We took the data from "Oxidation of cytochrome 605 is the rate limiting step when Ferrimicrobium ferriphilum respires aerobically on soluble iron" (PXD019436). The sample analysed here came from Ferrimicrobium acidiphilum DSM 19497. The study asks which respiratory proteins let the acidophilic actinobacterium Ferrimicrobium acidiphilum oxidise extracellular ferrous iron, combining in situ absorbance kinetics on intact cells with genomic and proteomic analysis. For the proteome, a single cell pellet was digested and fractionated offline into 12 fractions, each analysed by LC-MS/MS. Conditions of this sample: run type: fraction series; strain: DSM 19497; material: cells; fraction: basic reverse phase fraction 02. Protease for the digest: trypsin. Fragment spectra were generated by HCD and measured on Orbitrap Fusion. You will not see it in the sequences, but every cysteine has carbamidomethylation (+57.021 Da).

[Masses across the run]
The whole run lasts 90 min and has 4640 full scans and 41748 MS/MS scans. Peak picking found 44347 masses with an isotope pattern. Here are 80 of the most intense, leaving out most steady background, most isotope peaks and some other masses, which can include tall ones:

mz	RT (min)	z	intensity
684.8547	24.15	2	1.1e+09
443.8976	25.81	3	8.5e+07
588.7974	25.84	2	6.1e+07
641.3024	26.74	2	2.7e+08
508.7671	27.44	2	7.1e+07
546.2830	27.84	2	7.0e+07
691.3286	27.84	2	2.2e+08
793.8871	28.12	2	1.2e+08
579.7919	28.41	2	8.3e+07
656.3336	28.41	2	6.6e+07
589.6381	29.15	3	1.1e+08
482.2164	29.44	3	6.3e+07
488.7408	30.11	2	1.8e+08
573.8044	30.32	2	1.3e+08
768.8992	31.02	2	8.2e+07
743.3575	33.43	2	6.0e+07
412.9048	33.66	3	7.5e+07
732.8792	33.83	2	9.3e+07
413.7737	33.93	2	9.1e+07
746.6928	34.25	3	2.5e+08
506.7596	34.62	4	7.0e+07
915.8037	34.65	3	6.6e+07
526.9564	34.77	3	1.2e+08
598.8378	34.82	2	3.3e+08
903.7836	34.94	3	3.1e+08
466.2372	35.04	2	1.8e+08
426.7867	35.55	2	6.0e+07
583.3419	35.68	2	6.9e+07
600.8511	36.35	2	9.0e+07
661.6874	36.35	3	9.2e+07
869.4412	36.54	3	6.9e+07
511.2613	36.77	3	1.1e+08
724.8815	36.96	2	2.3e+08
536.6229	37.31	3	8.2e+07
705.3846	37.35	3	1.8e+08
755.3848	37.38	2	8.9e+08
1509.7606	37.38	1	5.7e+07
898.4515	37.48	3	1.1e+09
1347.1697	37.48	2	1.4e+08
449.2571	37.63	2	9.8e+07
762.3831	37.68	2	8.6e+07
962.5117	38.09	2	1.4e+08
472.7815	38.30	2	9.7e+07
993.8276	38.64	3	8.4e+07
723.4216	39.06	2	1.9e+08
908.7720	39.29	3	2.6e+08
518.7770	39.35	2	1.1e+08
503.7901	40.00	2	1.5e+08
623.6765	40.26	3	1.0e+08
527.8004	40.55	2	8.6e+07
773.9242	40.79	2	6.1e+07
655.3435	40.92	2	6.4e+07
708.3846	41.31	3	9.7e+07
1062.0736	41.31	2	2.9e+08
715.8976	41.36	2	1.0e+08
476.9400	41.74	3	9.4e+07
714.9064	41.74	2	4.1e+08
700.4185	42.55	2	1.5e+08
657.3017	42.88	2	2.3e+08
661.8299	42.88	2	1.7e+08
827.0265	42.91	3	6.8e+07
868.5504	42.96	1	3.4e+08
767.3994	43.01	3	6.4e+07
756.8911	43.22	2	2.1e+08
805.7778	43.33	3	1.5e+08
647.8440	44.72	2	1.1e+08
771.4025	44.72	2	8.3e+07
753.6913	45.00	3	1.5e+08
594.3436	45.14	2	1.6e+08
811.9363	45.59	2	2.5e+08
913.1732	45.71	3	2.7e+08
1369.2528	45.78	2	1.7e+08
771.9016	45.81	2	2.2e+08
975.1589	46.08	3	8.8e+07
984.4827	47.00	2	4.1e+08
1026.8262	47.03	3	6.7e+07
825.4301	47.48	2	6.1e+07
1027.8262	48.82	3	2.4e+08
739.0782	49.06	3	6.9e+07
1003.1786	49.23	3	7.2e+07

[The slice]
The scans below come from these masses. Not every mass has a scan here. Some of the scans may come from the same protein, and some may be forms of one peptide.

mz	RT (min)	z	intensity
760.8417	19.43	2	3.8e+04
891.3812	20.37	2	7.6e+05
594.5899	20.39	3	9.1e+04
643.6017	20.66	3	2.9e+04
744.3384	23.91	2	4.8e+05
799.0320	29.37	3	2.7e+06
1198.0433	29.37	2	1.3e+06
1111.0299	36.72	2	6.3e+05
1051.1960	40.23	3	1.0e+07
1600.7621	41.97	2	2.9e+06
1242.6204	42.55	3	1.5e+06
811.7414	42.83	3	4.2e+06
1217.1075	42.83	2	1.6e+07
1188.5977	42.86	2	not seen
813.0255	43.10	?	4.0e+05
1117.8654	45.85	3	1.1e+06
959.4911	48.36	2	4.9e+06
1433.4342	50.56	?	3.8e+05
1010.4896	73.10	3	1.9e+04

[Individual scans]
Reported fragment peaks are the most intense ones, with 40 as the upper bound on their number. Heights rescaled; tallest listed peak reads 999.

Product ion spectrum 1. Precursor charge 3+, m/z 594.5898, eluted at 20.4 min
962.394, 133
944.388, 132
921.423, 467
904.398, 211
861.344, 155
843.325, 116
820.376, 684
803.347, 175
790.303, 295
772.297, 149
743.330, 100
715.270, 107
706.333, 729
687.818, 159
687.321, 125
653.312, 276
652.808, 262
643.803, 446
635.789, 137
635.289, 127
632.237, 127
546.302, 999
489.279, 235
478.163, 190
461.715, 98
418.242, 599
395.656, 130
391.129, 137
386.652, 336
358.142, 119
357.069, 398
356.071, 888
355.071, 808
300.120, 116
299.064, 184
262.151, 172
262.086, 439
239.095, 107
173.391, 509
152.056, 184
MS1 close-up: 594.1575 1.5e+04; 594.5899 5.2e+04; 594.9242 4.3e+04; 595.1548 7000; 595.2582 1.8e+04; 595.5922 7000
First choice: TCESPGTGATNCGAGVSR
Conf.: 0.99
Protein: Periplasmic oligopeptide-binding protein (oppA, A0A0D8FXN5)
Fragment matches: 262.09 b2, 262.15 y2, 391.13 b3, 418.24 y4, 478.16 b4, 489.28 y5, 546.30 y6, 632.24 b6, 643.80 y14-H2O^2, 652.81 y14^2, 653.31 y14^2+i, 687.32 y15-H2O^2, 687.82 y15-H2O^2+i, 706.33 y7, 715.27 b7-H2O, 772.30 b8-H2O, 790.30 b8, 803.35 y8-NH3, 820.38 y8, 861.34 b9, 904.40 y9-NH3, 921.42 y9, 944.39 b10-H2O, 962.39 b10

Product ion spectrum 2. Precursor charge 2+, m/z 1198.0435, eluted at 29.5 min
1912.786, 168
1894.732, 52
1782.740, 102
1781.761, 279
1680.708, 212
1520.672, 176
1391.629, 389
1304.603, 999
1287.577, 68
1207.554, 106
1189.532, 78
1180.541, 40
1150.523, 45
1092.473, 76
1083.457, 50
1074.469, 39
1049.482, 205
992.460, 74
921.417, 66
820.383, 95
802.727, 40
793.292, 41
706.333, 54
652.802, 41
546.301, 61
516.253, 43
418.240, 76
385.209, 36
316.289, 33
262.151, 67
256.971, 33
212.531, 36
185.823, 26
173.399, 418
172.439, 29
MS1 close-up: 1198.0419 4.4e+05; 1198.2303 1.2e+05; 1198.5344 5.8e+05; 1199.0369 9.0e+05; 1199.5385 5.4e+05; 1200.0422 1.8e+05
Compared with scan 1, this peptide measures about 613.32 Da heavier. The peaks in common include scan 1's y2, y4, y6, y7, y8, y9 and y14^2.
First choice: LVNGVMTCESPGTGATNCGAGVSR
Conf.: 0.99
Protein: Periplasmic oligopeptide-binding protein (oppA, A0A0D8FXN5)
Fragment matches: 262.15 y2, 418.24 y4, 546.30 y6, 652.80 y14^2, 706.33 y7, 820.38 y8, 921.42 y9, 992.46 y10, 1049.48 y11, 1074.47 b10-NH3, 1083.46 y22-NH3^2, 1150.52 y12, 1189.53 prec-NH3^2, 1207.55 y13, 1287.58 y14-NH3, 1304.60 y14, 1391.63 y15, 1520.67 y16, 1680.71 y17, 1781.76 y18, 1912.79 y19

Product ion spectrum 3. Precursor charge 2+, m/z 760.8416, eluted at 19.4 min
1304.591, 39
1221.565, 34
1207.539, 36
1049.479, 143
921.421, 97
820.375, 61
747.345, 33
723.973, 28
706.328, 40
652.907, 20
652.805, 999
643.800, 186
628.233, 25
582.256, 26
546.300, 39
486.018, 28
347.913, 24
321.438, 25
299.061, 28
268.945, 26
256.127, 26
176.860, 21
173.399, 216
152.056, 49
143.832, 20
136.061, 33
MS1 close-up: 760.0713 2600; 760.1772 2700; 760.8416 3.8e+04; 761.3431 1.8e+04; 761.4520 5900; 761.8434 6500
Against scan 1, this peptide measures about 261.08 Da lighter. The peaks in common include scan 1's y6, y7, y8, y9 and y14^2.
First choice: ESPGTGATNCGAGVSR
Conf.: 0.90
Protein: Periplasmic oligopeptide-binding protein (oppA, A0A0D8FXN5)
Fragment matches: 256.13 PGT internal, 546.30 y6, 582.26 b7-H2O, 643.80 y14-H2O^2, 652.81 y14^2, 706.33 y7, 820.38 y8, 921.42 y9, 1049.48 y11, 1207.54 y13, 1304.59 y14

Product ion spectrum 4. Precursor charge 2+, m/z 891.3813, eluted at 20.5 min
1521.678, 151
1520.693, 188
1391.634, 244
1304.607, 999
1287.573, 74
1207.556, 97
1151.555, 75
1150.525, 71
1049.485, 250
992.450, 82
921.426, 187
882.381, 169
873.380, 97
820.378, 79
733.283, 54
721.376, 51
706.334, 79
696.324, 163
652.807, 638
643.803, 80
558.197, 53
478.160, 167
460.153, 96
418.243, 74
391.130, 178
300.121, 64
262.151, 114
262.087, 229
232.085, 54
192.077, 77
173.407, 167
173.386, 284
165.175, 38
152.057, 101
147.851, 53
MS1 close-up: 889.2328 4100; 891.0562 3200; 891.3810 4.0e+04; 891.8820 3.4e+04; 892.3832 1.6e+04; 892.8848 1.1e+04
The same neutral mass as scan 1, at another charge and at about the same time. Recurring here: that scan's b3, b4, y2, y4, y7, y8, y9 and y14^2.
First choice: TCESPGTGATNCGAGVSR
Conf.: 0.99
Protein: Periplasmic oligopeptide-binding protein (oppA, A0A0D8FXN5)
Fragment matches: 262.09 b2, 262.15 y2, 391.13 b3, 418.24 y4, 460.15 b4-H2O, 478.16 b4, 643.80 y14-H2O^2, 652.81 y14^2, 696.32 y15^2, 706.33 y7, 733.28 b7, 820.38 y8, 882.38 prec-H2O^2, 921.43 y9, 1049.49 y11, 1150.53 y12, 1207.56 y13, 1287.57 y14-NH3, 1304.61 y14, 1391.63 y15, 1520.69 y16

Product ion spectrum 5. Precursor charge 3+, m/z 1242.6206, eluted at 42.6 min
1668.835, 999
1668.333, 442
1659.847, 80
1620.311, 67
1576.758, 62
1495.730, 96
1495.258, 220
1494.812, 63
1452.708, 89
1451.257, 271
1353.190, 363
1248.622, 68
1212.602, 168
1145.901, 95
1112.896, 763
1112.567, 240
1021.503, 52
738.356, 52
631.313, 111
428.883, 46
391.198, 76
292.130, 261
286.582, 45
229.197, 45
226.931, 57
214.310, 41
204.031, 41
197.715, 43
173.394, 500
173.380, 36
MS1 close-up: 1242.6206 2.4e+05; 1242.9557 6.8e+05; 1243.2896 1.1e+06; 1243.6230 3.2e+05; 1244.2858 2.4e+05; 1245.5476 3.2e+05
First choice: GYAVPSYSPVPLAPANPFADANSKTNPYPYSVTAAK
Conf.: 0.60
Other contenders: another sequence or form, probability 0.40
Protein: Periplasmic oligopeptide-binding protein (oppA, A0A0D8FXN5), if the peptide is right
Fragment matches: 292.13 b3, 391.20 b4, 631.31 PSYSPV internal, 738.36 b7, 1021.50 b10, 1212.60 y23^2, 1353.19 y26^2, 1451.26 y28^2, 1659.85 y32-NH3^2, 1668.33 y32^2, 1668.84 b32^2

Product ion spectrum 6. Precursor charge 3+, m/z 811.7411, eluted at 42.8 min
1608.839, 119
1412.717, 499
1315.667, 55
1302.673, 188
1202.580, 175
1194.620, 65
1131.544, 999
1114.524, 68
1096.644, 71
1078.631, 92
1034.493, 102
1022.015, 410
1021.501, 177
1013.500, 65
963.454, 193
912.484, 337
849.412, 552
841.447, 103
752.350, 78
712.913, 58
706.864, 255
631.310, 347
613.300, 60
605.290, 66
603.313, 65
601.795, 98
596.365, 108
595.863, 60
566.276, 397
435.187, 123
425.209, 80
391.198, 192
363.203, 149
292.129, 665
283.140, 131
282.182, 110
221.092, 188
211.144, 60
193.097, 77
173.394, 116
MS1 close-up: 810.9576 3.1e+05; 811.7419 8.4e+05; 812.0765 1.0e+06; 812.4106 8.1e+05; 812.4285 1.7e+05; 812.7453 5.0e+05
First choice: GYAVPSYSPVPLAPANPFADANSK
Conf.: 0.99
Protein: Periplasmic oligopeptide-binding protein (oppA, A0A0D8FXN5)
Fragment matches: 193.10 a2, 211.14 PL internal, 221.09 b2, 282.18 PLA internal, 283.14 PAN internal, 292.13 b3, 363.20 a4, 391.20 b4, 425.21 y8^2, 435.19 PSYS internal, 566.28 y11^2, 601.80 y12^2, 605.29 y6, 631.31 PSYSPV internal, 706.86 y14^2, 849.41 y8, 963.45 y9, 1013.50 y20-NH3^2, 1021.50 b10, 1022.02 y20^2, 1034.49 y10, 1114.52 y11-NH3, 1131.54 y11, 1202.58 y12, 1302.67 b13, 1315.67 y13, 1412.72 y14, 1608.84 y16

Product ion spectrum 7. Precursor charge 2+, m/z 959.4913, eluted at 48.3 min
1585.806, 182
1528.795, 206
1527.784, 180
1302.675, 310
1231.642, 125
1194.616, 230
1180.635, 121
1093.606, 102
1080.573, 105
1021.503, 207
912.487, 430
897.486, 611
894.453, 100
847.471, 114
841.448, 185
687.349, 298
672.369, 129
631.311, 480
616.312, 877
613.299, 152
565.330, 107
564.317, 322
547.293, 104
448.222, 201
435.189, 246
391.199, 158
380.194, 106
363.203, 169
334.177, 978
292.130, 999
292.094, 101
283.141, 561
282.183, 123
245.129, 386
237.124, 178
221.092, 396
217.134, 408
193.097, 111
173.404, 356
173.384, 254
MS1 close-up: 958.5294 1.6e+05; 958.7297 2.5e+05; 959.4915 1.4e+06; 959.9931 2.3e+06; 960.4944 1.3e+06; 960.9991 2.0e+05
Against scan 6, the neutral mass is about 515.23 Da lighter. Recurring here: that scan's b2, b3, b4, b10 and b13. Moved by the same mass: that scan's y8 to 334.18 (y3 here), y9 to 448.22 (y4 here), y11 to 616.31 (y6 here), y12 to 687.35 (y7 here), y14 to 897.49 (y9 here).
First choice: GYAVPSYSPVPLAPANPFA
Conf.: 0.99
Protein: Periplasmic oligopeptide-binding protein (oppA, A0A0D8FXN5)
Fragment matches: 193.10 a2, 217.13 PF-CO internal, 221.09 b2, 237.12 y2, 245.13 PF internal, 282.18 PLA internal, 283.14 PAN internal, 292.13 b3, 334.18 y3, 363.20 a4, 380.19 PANP internal, 391.20 b4, 435.19 PSYS internal, 448.22 y4, 564.32 PLAPAN internal, 616.31 y6, 631.31 PSYSPV internal, 687.35 y7, 897.49 y9, 1021.50 b10, 1093.61 y11, 1180.64 y12, 1231.64 b12, 1302.68 b13, 1527.78 y15, 1528.80 y15+i

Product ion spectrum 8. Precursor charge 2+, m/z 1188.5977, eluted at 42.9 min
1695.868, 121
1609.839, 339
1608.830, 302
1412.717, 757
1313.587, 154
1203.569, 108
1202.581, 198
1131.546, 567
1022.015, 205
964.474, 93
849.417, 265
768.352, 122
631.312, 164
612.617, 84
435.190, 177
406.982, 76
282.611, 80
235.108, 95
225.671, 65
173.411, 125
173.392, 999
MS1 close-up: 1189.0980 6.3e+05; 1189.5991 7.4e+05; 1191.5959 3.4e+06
Relative to scan 6, the neutral mass is about 57.02 Da lighter. Shared peaks include that scan's y8, y11, y12, y14, y16 and y20^2. Shifted by that mass: scan 6's b3 to 235.11 (b2 here), b10 to 964.47 (b9 here).
First choice: YAVPSYSPVPLAPANPFADANSK
Conf.: 0.90
Protein: Periplasmic oligopeptide-binding protein (oppA, A0A0D8FXN5)
Fragment matches: 235.11 b2, 435.19 PSYS internal, 631.31 PSYSPV internal, 768.35 b7, 849.42 y8, 964.47 b9, 1022.02 y20^2, 1131.55 y11, 1202.58 y12, 1412.72 y14, 1608.83 y16, 1609.84 y16+i, 1695.87 y17

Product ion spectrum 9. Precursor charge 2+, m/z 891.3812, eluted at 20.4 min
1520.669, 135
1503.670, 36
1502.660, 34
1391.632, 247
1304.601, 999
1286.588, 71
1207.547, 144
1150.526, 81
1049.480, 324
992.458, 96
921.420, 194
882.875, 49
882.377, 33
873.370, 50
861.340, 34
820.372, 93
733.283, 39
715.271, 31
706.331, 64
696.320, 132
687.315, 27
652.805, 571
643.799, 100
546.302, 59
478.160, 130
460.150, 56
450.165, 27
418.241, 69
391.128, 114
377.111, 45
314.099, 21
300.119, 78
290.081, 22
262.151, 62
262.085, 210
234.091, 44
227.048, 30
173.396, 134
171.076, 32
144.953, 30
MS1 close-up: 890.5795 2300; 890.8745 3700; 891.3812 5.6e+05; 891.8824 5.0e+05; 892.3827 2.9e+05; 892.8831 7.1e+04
The same precursor as scan 4 and at about the same time. Recurring here: that scan's y11, y12, y13, y14, y14^2, y15, y15^2 and y16.
First choice: TCESPGTGATNCGAGVSR
Conf.: 0.99
Protein: Periplasmic oligopeptide-binding protein (oppA, A0A0D8FXN5)
Fragment matches: 234.09 a2, 262.09 b2, 262.15 y2, 290.08 CE internal, 377.11 CES internal, 391.13 b3, 418.24 y4, 450.17 a4, 460.15 b4-H2O, 478.16 b4, 546.30 y6, 643.80 y14-H2O^2, 652.81 y14^2, 687.32 y15-H2O^2, 696.32 y15^2, 706.33 y7, 715.27 b7-H2O, 733.28 b7, 820.37 y8, 861.34 b9, 882.38 prec-H2O^2, 882.88 prec-NH3^2, 921.42 y9, 992.46 y10, 1049.48 y11, 1150.53 y12, 1207.55 y13, 1286.59 y14-H2O, 1304.60 y14, 1391.63 y15, 1502.66 y16-H2O, 1503.67 y16-H2O+i, 1520.67 y16

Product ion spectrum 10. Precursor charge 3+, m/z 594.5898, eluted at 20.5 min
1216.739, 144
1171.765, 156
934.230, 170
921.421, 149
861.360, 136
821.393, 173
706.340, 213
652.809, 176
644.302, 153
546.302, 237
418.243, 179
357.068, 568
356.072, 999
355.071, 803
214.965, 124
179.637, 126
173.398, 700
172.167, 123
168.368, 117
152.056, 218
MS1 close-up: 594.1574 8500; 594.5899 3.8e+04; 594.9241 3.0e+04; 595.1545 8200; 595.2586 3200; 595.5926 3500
Same precursor as scan 1 and at about the same time. The peaks in common include scan 1's y4, y6, y7, y9 and y14^2.
First choice: TCESPGTGATNCGAGVSR
Conf.: 0.90
Protein: Periplasmic oligopeptide-binding protein (oppA, A0A0D8FXN5)
Fragment matches: 418.24 y4, 546.30 y6, 644.30 y14-NH3^2, 652.81 y14^2, 706.34 y7, 921.42 y9

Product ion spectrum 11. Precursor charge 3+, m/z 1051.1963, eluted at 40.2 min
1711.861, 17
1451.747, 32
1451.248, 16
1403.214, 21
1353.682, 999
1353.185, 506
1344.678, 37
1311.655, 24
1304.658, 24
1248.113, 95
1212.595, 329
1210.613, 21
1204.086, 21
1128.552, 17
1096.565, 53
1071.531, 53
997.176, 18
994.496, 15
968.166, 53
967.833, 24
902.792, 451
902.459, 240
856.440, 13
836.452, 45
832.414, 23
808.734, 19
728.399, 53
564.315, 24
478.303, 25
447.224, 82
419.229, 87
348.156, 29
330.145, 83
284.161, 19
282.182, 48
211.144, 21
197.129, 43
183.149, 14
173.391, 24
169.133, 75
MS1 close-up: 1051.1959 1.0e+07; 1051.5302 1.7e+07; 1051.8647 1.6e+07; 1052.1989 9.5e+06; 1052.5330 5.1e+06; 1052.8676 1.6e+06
First choice: YSPVPLAPANPFADANSKTNPYPYSVTAAK
Conf.: 0.90
Protein: Periplasmic oligopeptide-binding protein (oppA, A0A0D8FXN5)
Fragment matches: 169.13 PV-CO internal, 183.15 PL-CO internal, 197.13 PV internal, 211.14 PL internal, 282.18 PLA internal, 284.16 SPV internal, 330.15 b3-H2O, 348.16 b3, 419.23 a4, 447.22 b4, 478.30 PVPLA internal, 564.32 PLAPAN internal, 728.40 b7, 836.45 y8, 856.44 y16^2, 967.83 y28^3, 968.17 y28^3+i, 1071.53 y20^2, 1096.57 y10, 1128.55 y21^2, 1204.09 y23-NH3^2, 1210.61 y11, 1212.60 y23^2, 1248.11 y24^2, 1304.66 y25^2, 1311.66 y12, 1344.68 y26-NH3^2, 1353.19 y26^2, 1353.68 y26^2+i, 1451.25 y28^2, 1451.75 y28^2+i, 1711.86 y16

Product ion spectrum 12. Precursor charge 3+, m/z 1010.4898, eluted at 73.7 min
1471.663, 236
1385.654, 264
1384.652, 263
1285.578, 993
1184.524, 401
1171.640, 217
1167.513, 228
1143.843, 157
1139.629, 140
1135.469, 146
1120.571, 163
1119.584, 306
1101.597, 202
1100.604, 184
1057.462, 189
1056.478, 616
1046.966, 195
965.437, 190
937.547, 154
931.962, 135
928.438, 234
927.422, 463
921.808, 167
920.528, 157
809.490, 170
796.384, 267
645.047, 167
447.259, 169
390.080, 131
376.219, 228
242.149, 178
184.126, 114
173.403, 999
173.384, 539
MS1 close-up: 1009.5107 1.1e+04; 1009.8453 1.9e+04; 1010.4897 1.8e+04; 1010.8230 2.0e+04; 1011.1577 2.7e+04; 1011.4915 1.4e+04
First choice: GLALNLNLQYAN(deam)GNTSVTQEMDAYASAAK
Conf.: 0.75
Other contenders: GLALNLNLQYANGN(deam)TSVTQEMDAYASAAK, probability 0.15
Positional isomers that this scan does not fully resolve.
Protein: Periplasmic oligopeptide-binding protein (oppA, A0A0D8FXN5)
Fragment matches (top candidate): 242.15 b3, 376.22 y4, 447.26 y5, 796.38 y8, 809.49 b8, 920.53 b9-NH3, 927.42 y9, 937.55 b9, 965.44 y19^2, 1046.97 y20^2, 1056.48 y10, 1100.60 b10, 1167.51 y22^2, 1171.64 b11, 1184.52 y11, 1285.58 y12, 1384.65 y13, 1385.65 y26-H2O^2, 1471.66 y14

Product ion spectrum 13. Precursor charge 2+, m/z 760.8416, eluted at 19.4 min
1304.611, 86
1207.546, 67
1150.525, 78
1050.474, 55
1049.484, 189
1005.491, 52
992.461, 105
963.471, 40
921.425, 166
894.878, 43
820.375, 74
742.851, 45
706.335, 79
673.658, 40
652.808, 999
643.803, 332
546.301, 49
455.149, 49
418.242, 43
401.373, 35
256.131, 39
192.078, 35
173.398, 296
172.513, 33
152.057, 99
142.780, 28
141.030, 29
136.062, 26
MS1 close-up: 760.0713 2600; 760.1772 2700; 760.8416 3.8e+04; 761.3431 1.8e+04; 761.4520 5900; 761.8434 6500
The same precursor as scan 3 and at about the same time. Shared peaks include that scan's y6, y7, y8, y9, y11, y13, y14 and y14^2.
First choice: ESPGTGATNCGAGVSR
Conf.: 0.99
Protein: Periplasmic oligopeptide-binding protein (oppA, A0A0D8FXN5)
Fragment matches: 256.13 PGT internal, 418.24 y4, 546.30 y6, 643.80 y14-H2O^2, 652.81 y14^2, 706.34 y7, 820.38 y8, 921.43 y9, 992.46 y10, 1049.48 y11, 1150.53 y12, 1207.55 y13, 1304.61 y14

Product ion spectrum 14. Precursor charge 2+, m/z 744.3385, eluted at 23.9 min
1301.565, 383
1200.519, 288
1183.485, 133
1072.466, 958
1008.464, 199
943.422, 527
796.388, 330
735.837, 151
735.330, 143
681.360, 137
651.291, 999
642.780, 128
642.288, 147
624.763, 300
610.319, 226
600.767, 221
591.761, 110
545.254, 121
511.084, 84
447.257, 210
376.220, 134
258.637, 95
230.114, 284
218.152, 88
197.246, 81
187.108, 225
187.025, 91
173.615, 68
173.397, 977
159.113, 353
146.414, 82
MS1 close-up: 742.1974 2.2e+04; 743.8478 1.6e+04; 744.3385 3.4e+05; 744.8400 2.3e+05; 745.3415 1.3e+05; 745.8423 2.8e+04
First choice: SVTQEM(ox)DAYASAAK
Conf.: 0.99
Protein: Periplasmic oligopeptide-binding protein (oppA, A0A0D8FXN5)
Fragment matches: 159.11 a2, 187.11 b2, 218.15 y2, 230.11 TQ internal, 376.22 y4, 447.26 y5, 545.25 b5, 591.76 y11-H2O^2, 600.77 y11^2, 610.32 y6, 642.29 y12-H2O^2, 642.78 y12-NH3^2, 651.29 y12^2, 681.36 y7, 735.33 prec-H2O^2, 735.84 prec-NH3^2, 796.39 y8, 943.42 y9, 1008.46 y10-CH4SO, 1072.47 y10, 1183.49 y11-NH3, 1200.52 y11, 1301.57 y12

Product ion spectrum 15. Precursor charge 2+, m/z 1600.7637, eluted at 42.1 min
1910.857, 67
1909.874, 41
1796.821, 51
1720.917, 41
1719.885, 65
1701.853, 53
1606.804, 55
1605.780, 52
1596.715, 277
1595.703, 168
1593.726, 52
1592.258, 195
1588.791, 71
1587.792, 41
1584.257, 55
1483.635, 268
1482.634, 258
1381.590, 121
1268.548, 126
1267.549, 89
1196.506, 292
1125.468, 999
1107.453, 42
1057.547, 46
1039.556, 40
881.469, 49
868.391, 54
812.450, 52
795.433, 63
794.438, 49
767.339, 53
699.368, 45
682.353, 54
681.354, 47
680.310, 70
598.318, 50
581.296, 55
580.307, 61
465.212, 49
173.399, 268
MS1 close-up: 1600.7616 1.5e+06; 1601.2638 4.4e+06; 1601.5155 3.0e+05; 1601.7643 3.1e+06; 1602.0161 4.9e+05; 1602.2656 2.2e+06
First choice: QAGIN(deam)ITLSSASFNTVITNAAPCTSSQASCK
Conf.: 0.80
Other contenders: Q(deam)AGINITLSSASFNTVITNAAPCTSSQASCK, probability 0.05
Positional isomers that this scan does not fully resolve.
Protein: Periplasmic oligopeptide-binding protein (oppA, A0A0D8FXN5)
Fragment matches (top candidate): 465.21 y4, 580.31 b6-H2O, 581.30 b6-NH3, 598.32 b6, 680.31 y6, 681.35 b7-H2O, 682.35 b7-NH3, 699.37 b7, 767.34 y7, 794.44 b8-H2O, 795.43 b8-NH3, 812.45 b8, 868.39 y8, 881.47 b9-H2O, 1039.56 b11-H2O, 1057.55 b11, 1107.45 y10-H2O, 1125.47 y10, 1196.51 y11, 1267.55 y12, 1268.55 y12+i, 1381.59 y13, 1482.63 y14, 1483.64 y14+i, 1587.79 b16-H2O, 1588.79 b16-NH3, 1592.26 prec-NH3^2, 1595.70 y15, 1596.72 y15+i, 1605.78 b16, 1701.85 b17-NH3, 1909.87 y18

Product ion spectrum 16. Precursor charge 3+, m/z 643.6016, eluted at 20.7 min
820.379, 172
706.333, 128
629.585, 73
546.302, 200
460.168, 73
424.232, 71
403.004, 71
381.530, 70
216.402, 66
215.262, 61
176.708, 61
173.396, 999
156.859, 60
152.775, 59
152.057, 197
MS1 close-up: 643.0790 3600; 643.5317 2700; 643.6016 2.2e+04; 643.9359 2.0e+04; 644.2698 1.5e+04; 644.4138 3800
First choice: MTCESP(ox)GTGATNCGAGVSR
Conf.: 0.30
Other contenders: M(ox)TCESPGTGATNCGAGVSR, probability 0.30; another sequence or form, probability 0.40
Positional isomers that this scan does not fully resolve.
Protein: Periplasmic oligopeptide-binding protein (oppA, A0A0D8FXN5), if the peptide is right
Fragment matches (top candidate): 546.30 y6, 706.33 y7, 820.38 y8

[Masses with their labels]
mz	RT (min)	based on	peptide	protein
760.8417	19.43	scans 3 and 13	ESPGTGATNCGAGVSR	oppA
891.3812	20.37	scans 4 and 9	TCESPGTGATNCGAGVSR	oppA
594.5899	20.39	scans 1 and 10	TCESPGTGATNCGAGVSR	oppA
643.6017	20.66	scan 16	MTCESP(ox)GTGATNCGAGVSR (only a guess)	oppA, if the peptide is right
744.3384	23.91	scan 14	SVTQEM(ox)DAYASAAK	oppA
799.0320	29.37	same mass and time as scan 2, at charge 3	LVNGVMTCESPGTGATNCGAGVSR	oppA
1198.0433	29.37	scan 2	LVNGVMTCESPGTGATNCGAGVSR	oppA
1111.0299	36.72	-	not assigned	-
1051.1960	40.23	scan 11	YSPVPLAPANPFADANSKTNPYPYSVTAAK	oppA
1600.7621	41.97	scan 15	QAGIN(deam)ITLSSASFNTVITNAAPCTSSQASCK (site uncertain)	oppA
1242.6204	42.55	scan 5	GYAVPSYSPVPLAPANPFADANSKTNPYPYSVTAAK (uncertain)	oppA, if the peptide is right
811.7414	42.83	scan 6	GYAVPSYSPVPLAPANPFADANSK	oppA
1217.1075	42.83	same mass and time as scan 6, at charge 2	GYAVPSYSPVPLAPANPFADANSK	oppA
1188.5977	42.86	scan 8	YAVPSYSPVPLAPANPFADANSK	oppA
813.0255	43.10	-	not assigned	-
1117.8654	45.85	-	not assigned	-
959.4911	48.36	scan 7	GYAVPSYSPVPLAPANPFA	oppA
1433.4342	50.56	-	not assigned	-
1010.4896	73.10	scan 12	GLALNLNLQYAN(deam)GNTSVTQEMDAYASAAK (site uncertain)	oppA

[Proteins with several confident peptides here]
- Scans 1, 2, 3, 4, 6, 7, 8, 9, 10, 11, 12, 13, 14 and 15: 10 peptides of Periplasmic oligopeptide-binding protein (oppA, A0A0D8FXN5). These scans cover residues 391-426 and 436-519 of its 626 residues. Scans 5 and 16 may belong here too.